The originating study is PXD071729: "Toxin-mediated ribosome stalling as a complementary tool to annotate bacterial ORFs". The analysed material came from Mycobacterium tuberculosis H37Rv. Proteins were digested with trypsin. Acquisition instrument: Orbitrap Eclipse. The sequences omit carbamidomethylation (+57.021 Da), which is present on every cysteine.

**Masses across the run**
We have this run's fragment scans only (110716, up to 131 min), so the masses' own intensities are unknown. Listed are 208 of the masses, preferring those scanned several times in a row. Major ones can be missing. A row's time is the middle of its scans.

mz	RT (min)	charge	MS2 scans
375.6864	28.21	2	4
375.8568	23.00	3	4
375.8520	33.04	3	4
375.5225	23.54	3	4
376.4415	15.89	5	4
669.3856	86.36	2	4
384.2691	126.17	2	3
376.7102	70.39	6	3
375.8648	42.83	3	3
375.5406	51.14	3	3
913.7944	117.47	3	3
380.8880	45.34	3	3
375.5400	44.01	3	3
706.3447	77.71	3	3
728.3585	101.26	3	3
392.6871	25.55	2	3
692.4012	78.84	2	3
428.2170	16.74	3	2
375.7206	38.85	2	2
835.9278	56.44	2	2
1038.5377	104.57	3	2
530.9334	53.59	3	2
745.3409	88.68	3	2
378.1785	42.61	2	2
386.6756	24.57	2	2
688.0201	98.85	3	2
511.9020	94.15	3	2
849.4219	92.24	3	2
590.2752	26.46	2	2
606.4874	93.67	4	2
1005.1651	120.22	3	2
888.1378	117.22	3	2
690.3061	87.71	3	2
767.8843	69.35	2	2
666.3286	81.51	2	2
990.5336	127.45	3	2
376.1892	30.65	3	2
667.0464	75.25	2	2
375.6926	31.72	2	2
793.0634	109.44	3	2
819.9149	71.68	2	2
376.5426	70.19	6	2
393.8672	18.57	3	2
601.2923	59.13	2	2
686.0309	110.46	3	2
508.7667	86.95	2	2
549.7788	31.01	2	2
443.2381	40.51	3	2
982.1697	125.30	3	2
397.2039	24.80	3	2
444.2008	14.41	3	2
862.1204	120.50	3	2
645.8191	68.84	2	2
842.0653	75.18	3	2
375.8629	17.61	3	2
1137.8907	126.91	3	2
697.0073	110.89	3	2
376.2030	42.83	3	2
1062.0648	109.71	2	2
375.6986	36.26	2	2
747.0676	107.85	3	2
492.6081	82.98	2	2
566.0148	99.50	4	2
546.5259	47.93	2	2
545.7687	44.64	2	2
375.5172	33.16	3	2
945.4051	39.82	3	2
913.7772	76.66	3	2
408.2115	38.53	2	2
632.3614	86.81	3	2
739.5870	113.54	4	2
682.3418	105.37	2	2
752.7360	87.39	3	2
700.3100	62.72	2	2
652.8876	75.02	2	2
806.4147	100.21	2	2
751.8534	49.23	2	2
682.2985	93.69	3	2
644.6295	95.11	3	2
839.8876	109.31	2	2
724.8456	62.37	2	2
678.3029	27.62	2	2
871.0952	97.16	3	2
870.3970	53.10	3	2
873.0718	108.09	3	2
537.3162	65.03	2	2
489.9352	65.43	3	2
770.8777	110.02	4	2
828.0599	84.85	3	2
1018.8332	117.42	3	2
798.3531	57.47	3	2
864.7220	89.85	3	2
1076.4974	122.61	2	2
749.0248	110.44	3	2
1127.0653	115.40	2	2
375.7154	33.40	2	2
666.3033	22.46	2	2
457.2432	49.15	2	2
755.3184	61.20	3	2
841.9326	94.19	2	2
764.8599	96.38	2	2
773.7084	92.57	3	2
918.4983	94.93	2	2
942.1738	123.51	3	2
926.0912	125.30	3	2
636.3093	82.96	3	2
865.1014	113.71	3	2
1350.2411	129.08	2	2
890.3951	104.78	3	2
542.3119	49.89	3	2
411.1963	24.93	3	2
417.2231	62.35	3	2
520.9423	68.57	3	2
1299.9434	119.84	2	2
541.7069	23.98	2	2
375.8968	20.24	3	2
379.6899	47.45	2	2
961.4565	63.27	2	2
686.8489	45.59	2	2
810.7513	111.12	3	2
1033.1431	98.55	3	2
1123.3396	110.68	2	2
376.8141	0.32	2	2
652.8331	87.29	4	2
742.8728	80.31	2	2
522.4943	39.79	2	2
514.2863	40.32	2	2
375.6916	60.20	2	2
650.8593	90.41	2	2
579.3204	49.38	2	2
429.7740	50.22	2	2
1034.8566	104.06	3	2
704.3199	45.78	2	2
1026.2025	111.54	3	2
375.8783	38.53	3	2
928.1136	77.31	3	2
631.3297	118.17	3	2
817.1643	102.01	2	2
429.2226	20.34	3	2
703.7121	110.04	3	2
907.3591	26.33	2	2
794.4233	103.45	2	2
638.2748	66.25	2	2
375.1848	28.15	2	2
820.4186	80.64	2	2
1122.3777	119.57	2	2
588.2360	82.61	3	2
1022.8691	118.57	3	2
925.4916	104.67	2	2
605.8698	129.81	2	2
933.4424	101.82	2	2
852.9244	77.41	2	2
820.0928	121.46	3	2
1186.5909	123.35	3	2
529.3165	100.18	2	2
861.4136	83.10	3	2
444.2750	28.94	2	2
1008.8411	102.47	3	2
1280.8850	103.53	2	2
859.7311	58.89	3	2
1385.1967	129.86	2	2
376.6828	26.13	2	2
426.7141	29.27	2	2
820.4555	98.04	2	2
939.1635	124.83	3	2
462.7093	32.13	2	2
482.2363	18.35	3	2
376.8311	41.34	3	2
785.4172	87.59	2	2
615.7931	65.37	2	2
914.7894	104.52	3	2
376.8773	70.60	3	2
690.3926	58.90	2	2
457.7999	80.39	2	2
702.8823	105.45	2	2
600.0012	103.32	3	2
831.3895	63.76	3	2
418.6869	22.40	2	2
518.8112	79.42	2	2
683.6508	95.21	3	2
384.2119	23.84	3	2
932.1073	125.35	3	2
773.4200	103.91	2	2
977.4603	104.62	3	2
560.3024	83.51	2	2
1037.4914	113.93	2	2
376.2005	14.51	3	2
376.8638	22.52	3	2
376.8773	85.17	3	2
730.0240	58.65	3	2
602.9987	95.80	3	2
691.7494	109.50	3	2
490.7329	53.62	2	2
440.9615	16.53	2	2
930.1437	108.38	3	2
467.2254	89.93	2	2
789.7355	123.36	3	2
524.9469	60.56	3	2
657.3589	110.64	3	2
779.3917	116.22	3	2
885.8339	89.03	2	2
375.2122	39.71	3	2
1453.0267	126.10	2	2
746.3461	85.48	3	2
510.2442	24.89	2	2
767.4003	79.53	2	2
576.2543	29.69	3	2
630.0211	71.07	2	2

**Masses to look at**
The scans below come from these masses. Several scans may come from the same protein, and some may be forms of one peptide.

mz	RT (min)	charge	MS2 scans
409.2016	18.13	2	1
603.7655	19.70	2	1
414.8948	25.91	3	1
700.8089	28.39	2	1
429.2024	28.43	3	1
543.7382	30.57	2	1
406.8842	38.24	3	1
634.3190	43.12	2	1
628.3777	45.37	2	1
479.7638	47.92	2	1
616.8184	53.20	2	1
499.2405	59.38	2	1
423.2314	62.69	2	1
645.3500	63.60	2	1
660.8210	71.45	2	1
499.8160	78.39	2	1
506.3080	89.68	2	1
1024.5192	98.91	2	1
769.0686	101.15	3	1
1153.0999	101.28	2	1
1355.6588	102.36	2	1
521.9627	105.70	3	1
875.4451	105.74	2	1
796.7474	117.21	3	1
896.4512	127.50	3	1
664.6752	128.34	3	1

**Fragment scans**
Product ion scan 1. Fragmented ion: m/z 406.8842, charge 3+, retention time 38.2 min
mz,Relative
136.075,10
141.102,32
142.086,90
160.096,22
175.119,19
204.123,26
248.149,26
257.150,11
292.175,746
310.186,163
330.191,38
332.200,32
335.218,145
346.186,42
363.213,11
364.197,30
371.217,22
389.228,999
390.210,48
Best match: RRDEMGLSVR, about even
Protein: Polyphosphate kinase (ppk, P9WHV9), if the peptide is right
Assignments: 175.119: y1 +R

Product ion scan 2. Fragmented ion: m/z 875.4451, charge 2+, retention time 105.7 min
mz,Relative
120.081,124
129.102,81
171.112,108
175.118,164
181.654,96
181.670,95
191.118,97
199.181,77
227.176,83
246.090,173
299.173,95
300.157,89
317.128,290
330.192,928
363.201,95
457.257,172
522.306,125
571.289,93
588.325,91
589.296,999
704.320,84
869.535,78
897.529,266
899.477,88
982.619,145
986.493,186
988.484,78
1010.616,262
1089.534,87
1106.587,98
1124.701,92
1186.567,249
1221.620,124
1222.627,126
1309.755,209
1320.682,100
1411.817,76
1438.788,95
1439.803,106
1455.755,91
Best match: MNALVDEQVIDALYR, almost certain
Protein: Polyphosphate kinase (ppk, P9WHV9)
Assignments: 175.118: y1 +R, 522.306: y4 +ALY, 1106.587: y9, 1221.620: y10 +D, 1320.682: y11 +V, 246.090: b2 +MN, 317.128: b3 +A, 1222.627: y10 iso1

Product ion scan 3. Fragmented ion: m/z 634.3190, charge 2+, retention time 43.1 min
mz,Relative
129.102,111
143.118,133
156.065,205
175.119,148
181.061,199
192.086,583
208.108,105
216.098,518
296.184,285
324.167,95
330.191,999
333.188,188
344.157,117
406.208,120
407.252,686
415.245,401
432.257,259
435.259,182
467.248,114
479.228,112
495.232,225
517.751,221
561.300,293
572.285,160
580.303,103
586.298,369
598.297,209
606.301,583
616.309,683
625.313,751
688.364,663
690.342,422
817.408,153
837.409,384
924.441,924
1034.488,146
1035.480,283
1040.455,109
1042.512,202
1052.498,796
Best match: QPGPAEPELSSR, highly likely
Protein: Signal peptidase I (lepB, P9WKA1)
Assignments: 175.119: y1 +R, 688.364: y6, 817.408: y7 +E, 1042.512: y10 +GPA, 208.108: b2-H2O, 625.313: precursor-H2O++
Probably co-isolated: SQQSFEEVSAR (2+), giving 216.098: b2, 333.188: y3, 344.157: b3, 432.257: y4, 561.300: y5, 690.342: y6, 837.409: y7, 924.441: y8, 1052.498: y9

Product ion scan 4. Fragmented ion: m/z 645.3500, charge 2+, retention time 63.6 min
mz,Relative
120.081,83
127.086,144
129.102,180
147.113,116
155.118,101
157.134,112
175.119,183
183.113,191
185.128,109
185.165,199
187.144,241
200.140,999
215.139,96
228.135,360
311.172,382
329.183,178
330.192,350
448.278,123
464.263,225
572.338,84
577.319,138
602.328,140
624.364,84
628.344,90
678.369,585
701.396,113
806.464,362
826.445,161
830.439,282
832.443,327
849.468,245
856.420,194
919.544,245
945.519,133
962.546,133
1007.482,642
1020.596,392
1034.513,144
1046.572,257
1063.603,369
Best match: VRNEIVDAAFR, highly likely
Protein: Probable transcriptional regulatory protein (Probably AsnC-family) (Rv3050c, I6XG13)
Assignments: 175.119: y1 +R, 464.263: y4 +AAF, 678.369: y6 +VD, 1034.513: y9 +NEI, 826.445: b7, 120.081: F immonium

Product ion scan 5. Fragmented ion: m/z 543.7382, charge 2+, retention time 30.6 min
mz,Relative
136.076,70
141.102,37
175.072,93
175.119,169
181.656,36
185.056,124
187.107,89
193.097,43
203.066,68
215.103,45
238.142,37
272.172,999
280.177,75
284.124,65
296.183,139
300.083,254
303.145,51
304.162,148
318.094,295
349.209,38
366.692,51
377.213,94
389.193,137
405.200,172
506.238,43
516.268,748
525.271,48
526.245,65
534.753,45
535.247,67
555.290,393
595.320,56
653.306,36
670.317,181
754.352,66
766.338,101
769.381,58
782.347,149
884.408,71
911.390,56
Best match: DSDVDPADPR, almost certain
Protein: Carboxylic ester hydrolase LipN (lipN, P95125)
Assignments: 175.119: y1 +R, 272.172: y2 +P, 555.290: y5 +PAD, 670.317: y6 +D, 769.381: y7 +V, 884.408: y8 +D, 203.066: b2 +DS, 318.094: b3 +D, 185.056: b2-H2O, 300.083: b3-H2O, 175.072: a2, 187.107: int DV-CO, 215.103: int DV, 284.124: int DPA
Probably co-isolated: YRGEFEER (2+), giving 304.162: y2, 506.238: b4, 653.306: b5, 766.338: y6, 782.347: b6, 911.390: b7

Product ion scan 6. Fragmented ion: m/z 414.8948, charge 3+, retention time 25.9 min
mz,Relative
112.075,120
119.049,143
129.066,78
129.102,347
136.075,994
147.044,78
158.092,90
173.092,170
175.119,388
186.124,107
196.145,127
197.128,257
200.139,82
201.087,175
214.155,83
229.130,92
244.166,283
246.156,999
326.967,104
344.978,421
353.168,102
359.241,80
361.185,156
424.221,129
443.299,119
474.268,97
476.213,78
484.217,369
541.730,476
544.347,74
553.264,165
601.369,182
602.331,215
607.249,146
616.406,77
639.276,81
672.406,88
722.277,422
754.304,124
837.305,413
Best match: QIAEEAGTAKPK, highly likely
Protein: Probable transcriptional regulatory protein (Probably AsnC-family) (Rv3050c, I6XG13)
Assignments: 244.166: y2 +PK, 443.299: y4 +AK, 544.347: y5 +T, 601.369: y6 +G, 672.406: y7 +A, 129.102: y1-H2O, 424.221: b4-H2O, 553.264: b5-H2O, 214.155: a2
Probably co-isolated: YDGRDYDDAR (3+), giving 175.119: y1, 246.156: y2, 361.185: y3, 476.213: y4, 607.249: b5, 639.276: y5, 754.304: y6

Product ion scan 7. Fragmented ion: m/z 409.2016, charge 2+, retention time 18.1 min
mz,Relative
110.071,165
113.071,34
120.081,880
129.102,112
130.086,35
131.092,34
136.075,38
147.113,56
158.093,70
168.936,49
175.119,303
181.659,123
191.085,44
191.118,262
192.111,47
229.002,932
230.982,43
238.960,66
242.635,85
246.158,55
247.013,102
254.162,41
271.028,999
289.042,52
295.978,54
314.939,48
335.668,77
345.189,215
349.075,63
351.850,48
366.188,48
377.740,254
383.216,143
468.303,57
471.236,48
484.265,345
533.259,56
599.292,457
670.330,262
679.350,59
Best match: FADTHAR, almost certain
Protein: Probable enoyl-CoA hydratase EchA16 (Enoyl hydrase) (Unsaturated acyl-CoA hydratase) (Crotonase) (echA16, I6YEH6)
Assignments: 175.119: y1 +R, 246.158: y2 +A, 383.216: y3 +H, 484.265: y4 +T, 242.635: y4++, 599.292: y5 +D, 670.330: y6 +A, 335.668: y6++, 158.093: y1-NH3, 366.188: y3-NH3, 191.118: a2, 110.071: H immonium, 120.081: F immonium

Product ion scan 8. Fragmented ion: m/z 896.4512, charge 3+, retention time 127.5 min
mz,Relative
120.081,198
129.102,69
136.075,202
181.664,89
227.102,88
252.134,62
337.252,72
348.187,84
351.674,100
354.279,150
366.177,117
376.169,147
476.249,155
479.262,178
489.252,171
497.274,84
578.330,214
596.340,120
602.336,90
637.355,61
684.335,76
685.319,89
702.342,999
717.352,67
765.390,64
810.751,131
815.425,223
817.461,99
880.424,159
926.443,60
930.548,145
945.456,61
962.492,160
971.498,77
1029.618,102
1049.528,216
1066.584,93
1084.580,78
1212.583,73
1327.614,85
Best match: GGPATIVPMFLLYDYSFLPEGANSK, almost certain
Protein: [Acyl-carrier-protein] phosphodiesterase PptH (pptH, I6YEE1)
Assignments: 348.187: y3 +NSK, 476.249: y5 +GA, 702.342: y7 +PE, 351.674: y7++, 815.425: y8 +L, 962.492: y9 +F, 1049.528: y10 +S, 1212.583: y11 +Y, 1327.614: y12 +D, 497.274: b6, 596.340: b7 +V, 971.498: b10 +PMF, 1084.580: b11 +L, 129.102: y1-H2O, 684.335: y7-H2O, 685.319: y7-NH3, 945.456: y9-NH3, 366.177: b5-H2O, 479.262: b6-H2O, 578.330: b7-H2O, 1066.584: b11-H2O, 227.102: int PE, 376.169: int PMF, 489.252: int PMFL, 602.336: int PMFLL, 120.081: F immonium, 136.075: Y immonium

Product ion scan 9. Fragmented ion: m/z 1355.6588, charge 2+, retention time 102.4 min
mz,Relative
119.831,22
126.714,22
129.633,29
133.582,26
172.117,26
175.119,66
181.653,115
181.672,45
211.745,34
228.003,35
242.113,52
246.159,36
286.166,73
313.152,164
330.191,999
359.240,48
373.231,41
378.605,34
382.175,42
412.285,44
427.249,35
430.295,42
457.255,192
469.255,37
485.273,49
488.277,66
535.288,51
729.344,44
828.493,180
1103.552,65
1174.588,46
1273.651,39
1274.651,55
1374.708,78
Best match: ITDPSGASLAYSGDTGICDQLVELAR at M+1, highly likely
Protein: Uncharacterized protein Rv1339 (Rv1339, P9WGC1)
Assignments: 175.119: y1 +R, 246.159: y2 +A, 359.240: y3 +L, 488.277: y4 +E, 828.493: y7 +QLV, 1103.552: y9 +CD, 1273.651: y11 +GI, 1374.708: y12 +T, 729.344: b8, 242.113: int PSG, 313.152: int PSGA, 1274.651: y11 iso1

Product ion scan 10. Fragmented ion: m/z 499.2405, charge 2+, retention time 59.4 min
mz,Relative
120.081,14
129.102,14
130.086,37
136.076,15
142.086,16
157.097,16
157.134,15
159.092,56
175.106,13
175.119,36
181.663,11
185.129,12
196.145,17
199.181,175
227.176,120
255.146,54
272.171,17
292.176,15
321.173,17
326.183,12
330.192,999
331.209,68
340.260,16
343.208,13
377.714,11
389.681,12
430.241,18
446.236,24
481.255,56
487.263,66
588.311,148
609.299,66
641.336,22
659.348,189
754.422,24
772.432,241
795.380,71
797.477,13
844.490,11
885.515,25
Best match: TTWYDGVR, highly likely
Protein: [Acyl-carrier-protein] phosphodiesterase PptH (pptH, I6YEE1)
Assignments: 175.119: y1 +R, 331.209: y3 +GV, 446.236: y4 +D, 609.299: y5 +Y, 795.380: y6 +W, 389.681: y6-NH3++, 175.106: a2, 136.076: Y immonium, 159.092: W immonium
Probably co-isolated: LLLATGSAPR (2+), giving 227.176: b2, 272.171: y2, 340.260: b3, 343.208: y3, 430.241: y4, 487.263: y5, 588.311: y6, 659.348: y7, 772.432: y8, 885.515: y9

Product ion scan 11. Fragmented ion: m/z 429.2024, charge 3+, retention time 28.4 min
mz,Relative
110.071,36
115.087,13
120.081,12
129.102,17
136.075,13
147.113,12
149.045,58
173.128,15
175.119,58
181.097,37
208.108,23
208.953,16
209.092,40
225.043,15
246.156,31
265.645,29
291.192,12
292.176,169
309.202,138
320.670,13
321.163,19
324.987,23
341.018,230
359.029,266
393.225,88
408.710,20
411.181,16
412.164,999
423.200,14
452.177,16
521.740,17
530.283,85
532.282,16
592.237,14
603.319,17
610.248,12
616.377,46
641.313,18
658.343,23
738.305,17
Best match: QPEDGTQHFAR, almost certain
Protein: Polyphosphate kinase (ppk, P9WHV9)
Assignments: 175.119: y1 +R, 246.156: y2 +A, 393.225: y3 +F, 530.283: y4 +H, 265.645: y4++, 658.343: y5 +Q, 408.710: y7++ +GT, 641.313: y5-NH3, 321.163: y5-NH3++, 521.740: y9-H2O++, 208.108: b2-H2O, 209.092: b2-NH3, 452.177: b4-H2O, 610.248: b6-H2O, 738.305: b7-H2O, 423.200: precursor-H2O+++, 110.071: H immonium, 120.081: F immonium

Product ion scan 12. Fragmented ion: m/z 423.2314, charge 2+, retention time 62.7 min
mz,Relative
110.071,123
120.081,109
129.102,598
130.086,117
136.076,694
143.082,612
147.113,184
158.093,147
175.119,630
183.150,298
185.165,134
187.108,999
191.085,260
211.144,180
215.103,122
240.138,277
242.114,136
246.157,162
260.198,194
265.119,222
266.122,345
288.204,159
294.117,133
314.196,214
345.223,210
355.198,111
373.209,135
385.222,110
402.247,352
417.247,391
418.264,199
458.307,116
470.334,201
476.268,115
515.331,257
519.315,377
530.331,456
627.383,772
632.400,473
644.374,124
Best match: SMPLLER, highly likely
Protein: Polyphosphate kinase (ppk, P9WHV9)
Assignments: 175.119: y1 +R, 417.247: y3 +LE, 530.331: y4 +L, 627.383: y5 +P, 314.196: y5++, 158.093: y1-NH3, 191.085: a2

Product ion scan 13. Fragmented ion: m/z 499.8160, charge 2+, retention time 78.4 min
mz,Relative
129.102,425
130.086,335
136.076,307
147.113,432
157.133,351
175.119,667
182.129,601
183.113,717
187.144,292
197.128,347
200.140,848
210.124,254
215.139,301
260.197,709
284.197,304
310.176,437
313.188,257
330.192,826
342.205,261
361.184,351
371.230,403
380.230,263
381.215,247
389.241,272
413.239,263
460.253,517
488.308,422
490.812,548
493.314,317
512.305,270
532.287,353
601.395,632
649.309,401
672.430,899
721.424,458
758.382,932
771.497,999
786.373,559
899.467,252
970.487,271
Best match: QVVALVEIK, almost certain
Protein: Polyphosphate kinase (ppk, P9WHV9)
Assignments: 147.113: y1 +K, 260.197: y2 +I, 389.241: y3 +E, 488.308: y4 +V, 601.395: y5 +L, 672.430: y6 +A, 771.497: y7 +V, 129.102: y1-H2O, 130.086: y1-NH3, 371.230: y3-H2O, 210.124: b2-H2O, 310.176: b3-NH3, 380.230: b4-H2O, 381.215: b4-NH3, 493.314: b5-H2O, 721.424: b7-H2O, 200.140: a2, 490.812: precursor-H2O++, 284.197: int VAL, 342.205: int LVE, 413.239: int ALVE

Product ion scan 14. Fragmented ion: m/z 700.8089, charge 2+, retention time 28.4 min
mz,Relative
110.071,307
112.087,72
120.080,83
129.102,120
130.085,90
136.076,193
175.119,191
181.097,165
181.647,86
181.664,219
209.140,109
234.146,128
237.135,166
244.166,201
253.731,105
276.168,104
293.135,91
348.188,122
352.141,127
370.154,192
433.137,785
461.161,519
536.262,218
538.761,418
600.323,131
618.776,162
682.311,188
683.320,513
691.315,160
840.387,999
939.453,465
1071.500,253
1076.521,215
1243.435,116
Best match: YCHVGTGNYNSK at M+1, almost certain
Protein: Polyphosphate kinase (ppk, P9WHV9)
Assignments: 234.146: y2 +SK, 348.188: y3 +N, 682.311: y6 +GNY, 840.387: y8 +GT, 939.453: y9 +V, 1076.521: y10 +H, 538.761: y10++, 618.776: y11++ +C, 461.161: b3 +YCH, 129.102: y1-H2O, 130.085: y1-NH3, 209.140: int HV-CO, 237.135: int HV, 110.071: H immonium, 136.076: Y immonium, 683.320: y6 iso1

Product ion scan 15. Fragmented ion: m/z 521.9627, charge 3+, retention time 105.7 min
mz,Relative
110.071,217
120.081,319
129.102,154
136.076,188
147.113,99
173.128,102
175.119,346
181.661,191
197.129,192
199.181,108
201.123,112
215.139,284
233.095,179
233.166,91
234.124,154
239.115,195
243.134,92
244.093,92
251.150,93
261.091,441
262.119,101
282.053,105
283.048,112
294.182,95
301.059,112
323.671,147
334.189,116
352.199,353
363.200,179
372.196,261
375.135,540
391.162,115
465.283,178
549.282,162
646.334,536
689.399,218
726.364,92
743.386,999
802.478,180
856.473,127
Best match: ELLLTHIPPWTSR at M+1, almost certain
Protein: Uncharacterized protein Rv1339 (Rv1339, P9WGC1)
Assignments: 175.119: y1 +R, 363.200: y3 +TS, 549.282: y4 +W, 646.334: y5 +P, 323.671: y5++, 743.386: y6 +P, 372.196: y6++, 856.473: y7 +I, 243.134: b2 +EL, 726.364: y6-NH3, 689.399: b6-H2O, 802.478: b7-H2O, 215.139: a2, 239.115: int TH, 251.150: int HI, 334.189: int LTH-H2O, 352.199: int LTH, 465.283: int LLTH, 110.071: H immonium

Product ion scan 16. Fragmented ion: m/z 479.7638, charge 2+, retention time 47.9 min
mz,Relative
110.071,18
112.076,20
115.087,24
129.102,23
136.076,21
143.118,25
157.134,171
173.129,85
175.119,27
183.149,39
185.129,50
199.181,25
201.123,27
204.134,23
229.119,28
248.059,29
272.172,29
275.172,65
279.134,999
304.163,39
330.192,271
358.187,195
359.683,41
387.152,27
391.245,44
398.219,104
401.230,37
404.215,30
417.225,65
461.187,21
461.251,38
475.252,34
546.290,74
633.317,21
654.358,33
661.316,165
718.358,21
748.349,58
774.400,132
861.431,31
Best match: ALIDAAEAGK, almost certain
Protein: Polyphosphate kinase (ppk, P9WHV9)
Assignments: 204.134: y2 +GK, 275.172: y3 +A, 404.215: y4 +E, 475.252: y5 +A, 546.290: y6 +A, 661.316: y7 +D, 774.400: y8 +I, 185.129: b2 +AL, 129.102: y1-H2O, 157.134: a2, 387.152: int DAAE

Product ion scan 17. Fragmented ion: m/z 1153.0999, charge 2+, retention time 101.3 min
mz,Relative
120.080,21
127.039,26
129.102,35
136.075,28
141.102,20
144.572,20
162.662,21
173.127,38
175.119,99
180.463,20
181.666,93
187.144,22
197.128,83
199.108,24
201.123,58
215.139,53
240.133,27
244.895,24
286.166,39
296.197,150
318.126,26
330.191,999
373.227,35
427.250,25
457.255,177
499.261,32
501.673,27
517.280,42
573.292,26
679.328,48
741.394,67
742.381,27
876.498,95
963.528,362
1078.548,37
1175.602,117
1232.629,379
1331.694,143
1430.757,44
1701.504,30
Best match: ITVLGCSGSVVGPDSPASGYLLR, highly likely
Protein: Uncharacterized protein Rv1339 (Rv1339, P9WGC1)
Assignments: 175.119: y1 +R, 876.498: y8, 963.528: y9 +S, 1078.548: y10 +D, 1175.602: y11 +P, 1232.629: y12 +G, 1331.694: y13 +V, 1430.757: y14 +V, 215.139: b2 +IT, 197.128: b2-H2O, 296.197: b3-H2O, 187.144: a2, 173.127: int TV-CO, 201.123: int TV, 136.075: Y immonium

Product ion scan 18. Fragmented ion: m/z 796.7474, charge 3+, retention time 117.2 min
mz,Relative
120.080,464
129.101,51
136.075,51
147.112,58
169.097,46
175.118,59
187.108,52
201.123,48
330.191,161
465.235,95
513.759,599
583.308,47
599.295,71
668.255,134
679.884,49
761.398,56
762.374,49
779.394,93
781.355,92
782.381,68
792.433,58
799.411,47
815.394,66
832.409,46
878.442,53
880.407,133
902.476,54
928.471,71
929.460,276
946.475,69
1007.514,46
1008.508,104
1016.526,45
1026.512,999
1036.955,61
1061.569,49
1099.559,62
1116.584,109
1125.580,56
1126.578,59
Best match: WVQNALSFIGFVPPDENDLVK, highly likely
Protein: Signal peptidase I (lepB, P9WKA1)
Assignments: 147.112: y1 +K, 832.409: y7, 929.460: y8 +P, 465.235: y8++, 1026.512: y9 +P, 513.759: y9++, 1125.580: y10 +V, 599.295: b5, 799.411: b7 +LS, 946.475: b8 +F, 1116.584: b10 +IG, 129.101: y1-H2O, 1008.508: y9-H2O, 782.381: b7-NH3, 928.471: b8-H2O, 1099.559: b10-NH3, 201.123: int LS, 668.255: int PPDEND, 120.080: F immonium, 1126.578: y10 iso1

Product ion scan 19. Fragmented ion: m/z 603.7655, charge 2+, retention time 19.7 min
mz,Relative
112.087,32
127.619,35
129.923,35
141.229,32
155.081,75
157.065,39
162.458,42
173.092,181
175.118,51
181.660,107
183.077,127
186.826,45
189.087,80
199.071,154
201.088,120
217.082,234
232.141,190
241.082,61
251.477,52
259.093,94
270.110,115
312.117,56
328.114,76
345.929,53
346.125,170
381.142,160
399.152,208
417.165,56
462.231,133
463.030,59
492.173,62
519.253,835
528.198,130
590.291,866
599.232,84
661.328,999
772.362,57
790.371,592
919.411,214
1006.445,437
Best match: EASEEAAGTEGR, almost certain
Protein: Polyphosphate kinase (ppk, P9WHV9)
Assignments: 175.118: y1 +R, 232.141: y2 +G, 462.231: y4 +TE, 519.253: y5 +G, 590.291: y6 +A, 661.328: y7 +A, 790.371: y8 +E, 919.411: y9 +E, 1006.445: y10 +S, 201.088: b2 +EA, 417.165: b4 +SE, 772.362: y8-H2O, 183.077: b2-H2O, 270.110: b3-H2O, 399.152: b4-H2O, 528.198: b5-H2O, 599.232: b6-H2O, 173.092: a2, 189.087: int SE-CO, 199.071: int SE-H2O, 217.082: int SE, 241.082: int EE-H2O, 259.093: int EE, 328.114: int SEE-H2O, 346.125: int SEE, 112.087: R-NH3 immonium

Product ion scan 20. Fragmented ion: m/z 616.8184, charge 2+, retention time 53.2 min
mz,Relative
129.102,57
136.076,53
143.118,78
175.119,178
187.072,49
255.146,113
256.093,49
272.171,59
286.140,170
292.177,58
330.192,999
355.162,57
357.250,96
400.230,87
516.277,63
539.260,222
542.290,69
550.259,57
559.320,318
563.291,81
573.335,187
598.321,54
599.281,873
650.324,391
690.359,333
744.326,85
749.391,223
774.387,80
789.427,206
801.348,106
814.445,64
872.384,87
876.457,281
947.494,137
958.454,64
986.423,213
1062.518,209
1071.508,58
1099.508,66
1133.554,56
Best match: VADASVMPSTVR, almost certain
Protein: Uncharacterized GMC-type oxidoreductase Rv1279 (Rv1279, P9WMV5)
Assignments: 175.119: y1 +R, 559.320: y5, 690.359: y6 +M, 789.427: y7 +V, 876.457: y8 +S, 947.494: y9 +A, 1062.518: y10 +D, 1133.554: y11 +A, 286.140: b3 +VAD, 542.290: y5-NH3, 143.118: a2
Probably co-isolated: RAENGSEGANLVSYGAPR (3+), giving 272.171: y2, 400.230: y4, 563.291: y5, 650.324: y6, 744.326: b7, 749.391: y7, 801.348: b8, 872.384: b9, 986.423: b10, 1099.508: b11

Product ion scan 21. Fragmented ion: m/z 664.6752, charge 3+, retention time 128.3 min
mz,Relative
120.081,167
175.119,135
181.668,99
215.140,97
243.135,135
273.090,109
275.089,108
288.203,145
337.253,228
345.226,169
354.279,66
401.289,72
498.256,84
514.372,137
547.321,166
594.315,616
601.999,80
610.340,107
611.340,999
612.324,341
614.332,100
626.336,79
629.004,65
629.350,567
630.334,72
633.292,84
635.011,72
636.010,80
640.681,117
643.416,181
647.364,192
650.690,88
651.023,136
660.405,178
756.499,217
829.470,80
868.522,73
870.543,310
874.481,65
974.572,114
Best match: LEIADDMTESMLELLLR, almost certain
Protein: Polyphosphate kinase (ppk, P9WHV9)
Assignments: 175.119: y1 +R, 288.203: y2 +L, 401.289: y3 +L, 514.372: y4 +L, 643.416: y5 +E, 756.499: y6 +L, 974.572: y8 +SM, 243.135: b2 +LE, 215.140: a2

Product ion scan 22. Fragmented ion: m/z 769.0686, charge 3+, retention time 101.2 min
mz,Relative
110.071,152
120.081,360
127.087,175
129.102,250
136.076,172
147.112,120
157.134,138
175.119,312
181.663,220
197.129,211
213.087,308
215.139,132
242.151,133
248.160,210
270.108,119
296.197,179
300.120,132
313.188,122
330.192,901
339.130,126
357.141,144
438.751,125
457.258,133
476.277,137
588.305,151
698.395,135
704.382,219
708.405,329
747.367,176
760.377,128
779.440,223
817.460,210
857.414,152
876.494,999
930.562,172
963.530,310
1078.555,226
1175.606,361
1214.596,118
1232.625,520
Same neutral mass as scan 17, in a different charge state and at about the same time. Recurring here: scan 17's b2, y1, y8, y9, y10, y11 and y12.
Best match: ITVLGCSGSVVGPDSPASGYLLR, highly likely
Protein: Uncharacterized protein Rv1339 (Rv1339, P9WGC1)
Assignments: 175.119: y1 +R, 708.405: y6, 779.440: y7 +A, 876.494: y8 +P, 438.751: y8++, 963.530: y9 +S, 1078.555: y10 +D, 1175.606: y11 +P, 588.305: y11++, 1232.625: y12 +G, 215.139: b2 +IT, 197.129: b2-H2O, 296.197: b3-H2O, 857.414: b9-H2O, 213.087: int PD, 270.108: int GPD, 300.120: int PDS, 357.141: int GPDS, 136.076: Y immonium

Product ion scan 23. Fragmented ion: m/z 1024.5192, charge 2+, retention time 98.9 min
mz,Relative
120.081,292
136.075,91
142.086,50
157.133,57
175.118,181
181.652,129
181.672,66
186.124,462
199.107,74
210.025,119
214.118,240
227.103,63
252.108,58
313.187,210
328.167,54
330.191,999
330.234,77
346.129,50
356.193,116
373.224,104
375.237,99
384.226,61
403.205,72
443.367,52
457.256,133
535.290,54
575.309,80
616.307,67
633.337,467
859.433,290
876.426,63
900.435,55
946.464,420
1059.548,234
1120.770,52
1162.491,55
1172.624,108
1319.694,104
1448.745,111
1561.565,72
Best match: NVVATDEFLLSPEPYPTR, almost certain
Protein: [Acyl-carrier-protein] phosphodiesterase PptH (pptH, I6YEE1)
Assignments: 175.118: y1 +R, 373.224: y3 +PT, 633.337: y5 +PY, 859.433: y7 +PE, 946.464: y8 +S, 1059.548: y9 +L, 1172.624: y10 +L, 1319.694: y11 +F, 1448.745: y12 +E, 214.118: b2 +NV, 313.187: b3 +V, 384.226: b4 +A, 356.193: y3-NH3, 616.307: y5-NH3, 186.124: a2, 199.107: int PT, 227.103: int PE, 120.081: F immonium, 136.075: Y immonium

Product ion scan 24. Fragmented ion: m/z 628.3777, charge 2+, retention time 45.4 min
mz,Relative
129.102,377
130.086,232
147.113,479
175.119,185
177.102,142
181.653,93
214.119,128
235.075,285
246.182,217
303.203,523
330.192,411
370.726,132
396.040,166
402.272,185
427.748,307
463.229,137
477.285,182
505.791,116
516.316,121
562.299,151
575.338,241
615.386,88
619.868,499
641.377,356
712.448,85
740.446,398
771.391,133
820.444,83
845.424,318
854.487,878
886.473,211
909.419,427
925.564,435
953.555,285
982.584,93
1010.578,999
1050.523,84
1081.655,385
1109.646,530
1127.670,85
Best match: RVQGTVVNVGVK, almost certain
Protein: Carboxylic ester hydrolase LipN (lipN, P95125)
Assignments: 147.113: y1 +K, 246.182: y2 +V, 303.203: y3 +G, 402.272: y4 +V, 516.316: y5 +N, 615.386: y6 +V, 641.377: b6, 740.446: b7 +V, 370.726: b7++, 854.487: b8 +N, 427.748: b8++, 953.555: b9 +V, 477.285: b9++, 1010.578: b10 +G, 505.791: b10++, 1109.646: b11 +V, 129.102: y1-H2O, 130.086: y1-NH3, 712.448: a7, 925.564: a9, 982.584: a10, 1081.655: a11, 619.868: precursor-NH3++, 214.119: int VN

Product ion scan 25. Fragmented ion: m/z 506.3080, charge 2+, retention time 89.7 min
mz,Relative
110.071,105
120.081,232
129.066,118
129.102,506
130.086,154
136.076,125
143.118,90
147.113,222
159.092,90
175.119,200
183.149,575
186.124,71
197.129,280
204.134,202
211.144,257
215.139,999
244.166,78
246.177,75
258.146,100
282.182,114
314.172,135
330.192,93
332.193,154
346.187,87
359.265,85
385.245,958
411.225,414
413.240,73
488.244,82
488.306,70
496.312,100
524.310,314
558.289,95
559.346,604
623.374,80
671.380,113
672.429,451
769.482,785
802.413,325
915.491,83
Best match: EIPLAEIVK, almost certain
Protein: Ribosome maturation factor RimP (rimP, P9WH17)
Assignments: 147.113: y1 +K, 359.265: y3 +IV, 488.306: y4 +E, 559.346: y5 +A, 672.429: y6 +L, 769.482: y7 +P, 385.245: y7++, 524.310: b5, 129.102: y1-H2O, 130.086: y1-NH3, 215.139: a2, 496.312: a5, 183.149: int IP-CO, 211.144: int IP, 282.182: int PLA, 314.172: int LAE, 411.225: int PLAE, 413.240: int AEIV, 623.374: int PLAEIV

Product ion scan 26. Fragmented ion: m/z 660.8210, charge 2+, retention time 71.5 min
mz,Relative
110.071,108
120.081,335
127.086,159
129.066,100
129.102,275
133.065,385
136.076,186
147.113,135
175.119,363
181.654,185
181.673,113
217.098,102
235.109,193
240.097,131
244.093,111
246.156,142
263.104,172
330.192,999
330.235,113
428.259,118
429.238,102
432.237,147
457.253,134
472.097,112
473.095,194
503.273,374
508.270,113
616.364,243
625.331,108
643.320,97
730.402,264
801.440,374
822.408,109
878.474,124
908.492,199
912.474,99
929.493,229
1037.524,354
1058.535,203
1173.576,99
Best match: FDEQANIAWAR, almost certain
Protein: Polyphosphate kinase (ppk, P9WHV9)
Assignments: 175.119: y1 +R, 246.156: y2 +A, 432.237: y3 +W, 503.273: y4 +A, 616.364: y5 +I, 730.402: y6 +N, 801.440: y7 +A, 929.493: y8 +Q, 1058.535: y9 +E, 1173.576: y10 +D, 263.104: b2 +FD, 912.474: y8-NH3, 235.109: a2, 120.081: F immonium

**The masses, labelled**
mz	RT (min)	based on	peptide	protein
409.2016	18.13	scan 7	FADTHAR	echA16
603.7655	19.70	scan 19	EASEEAAGTEGR	ppk
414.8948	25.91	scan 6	QIAEEAGTAKPK	Probable transcriptional regulatory protein (Probably AsnC-family) (I6XG13)
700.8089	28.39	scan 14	YCHVGTGNYNSK at M+1	ppk
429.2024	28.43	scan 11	QPEDGTQHFAR	ppk
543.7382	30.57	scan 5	DSDVDPADPR	lipN
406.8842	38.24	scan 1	RRDEMGLSVR (uncertain)	ppk, if the peptide is right
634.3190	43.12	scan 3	QPGPAEPELSSR	lepB
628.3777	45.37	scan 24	RVQGTVVNVGVK	lipN
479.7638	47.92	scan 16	ALIDAAEAGK	ppk
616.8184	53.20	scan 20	VADASVMPSTVR	Rv1279
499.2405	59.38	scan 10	TTWYDGVR	pptH
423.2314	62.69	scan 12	SMPLLER	ppk
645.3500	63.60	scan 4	VRNEIVDAAFR	Probable transcriptional regulatory protein (Probably AsnC-family) (I6XG13)
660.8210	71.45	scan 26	FDEQANIAWAR	ppk
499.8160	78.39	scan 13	QVVALVEIK	ppk
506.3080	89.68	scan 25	EIPLAEIVK	rimP
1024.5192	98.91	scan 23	NVVATDEFLLSPEPYPTR	pptH
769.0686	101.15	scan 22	ITVLGCSGSVVGPDSPASGYLLR	Rv1339
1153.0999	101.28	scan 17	ITVLGCSGSVVGPDSPASGYLLR	Rv1339
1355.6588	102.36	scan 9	ITDPSGASLAYSGDTGICDQLVELAR at M+1	Rv1339
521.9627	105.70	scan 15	ELLLTHIPPWTSR at M+1	Rv1339
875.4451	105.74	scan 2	MNALVDEQVIDALYR	ppk
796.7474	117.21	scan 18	WVQNALSFIGFVPPDENDLVK	lepB
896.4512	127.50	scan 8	GGPATIVPMFLLYDYSFLPEGANSK	pptH
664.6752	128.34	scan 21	LEIADDMTESMLELLLR	ppk

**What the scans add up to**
- Scans 2, 11, 12, 13, 14, 16, 19, 21 and 26: 9 peptides of Polyphosphate kinase (ppk, P9WHV9). These scans cover residues 75-81, 211-221, 238-249, 317-333, 441-459, 462-472, 508-519 and 597-611 of its 742 residues. Scan 1 may belong here too.
- Scans 3 and 18: 2 peptides of Signal peptidase I (lepB, P9WKA1). These scans cover residues 12-23 and 154-174 of its 294 residues.
- Scans 4 and 6: 2 peptides of Probable transcriptional regulatory protein (Probably AsnC-family) (Rv3050c, I6XG13). These scans cover residues 31-41 and 54-65 of its 246 residues.
- Scans 5 and 24: 2 peptides of Carboxylic ester hydrolase LipN (lipN, P95125). These scans cover residues 24-35 and 284-293 of its 376 residues.
- Scans 8, 10 and 23: 3 peptides of [Acyl-carrier-protein] phosphodiesterase PptH (pptH, I6YEE1). These scans cover residues 124-148, 159-176 and 252-259 of its 324 residues.
- Scans 9, 15, 17 and 22: 3 peptides of Uncharacterized protein Rv1339 (Rv1339, P9WGC1). These scans cover residues 20-42, 167-192 and 231-243 of its 273 residues.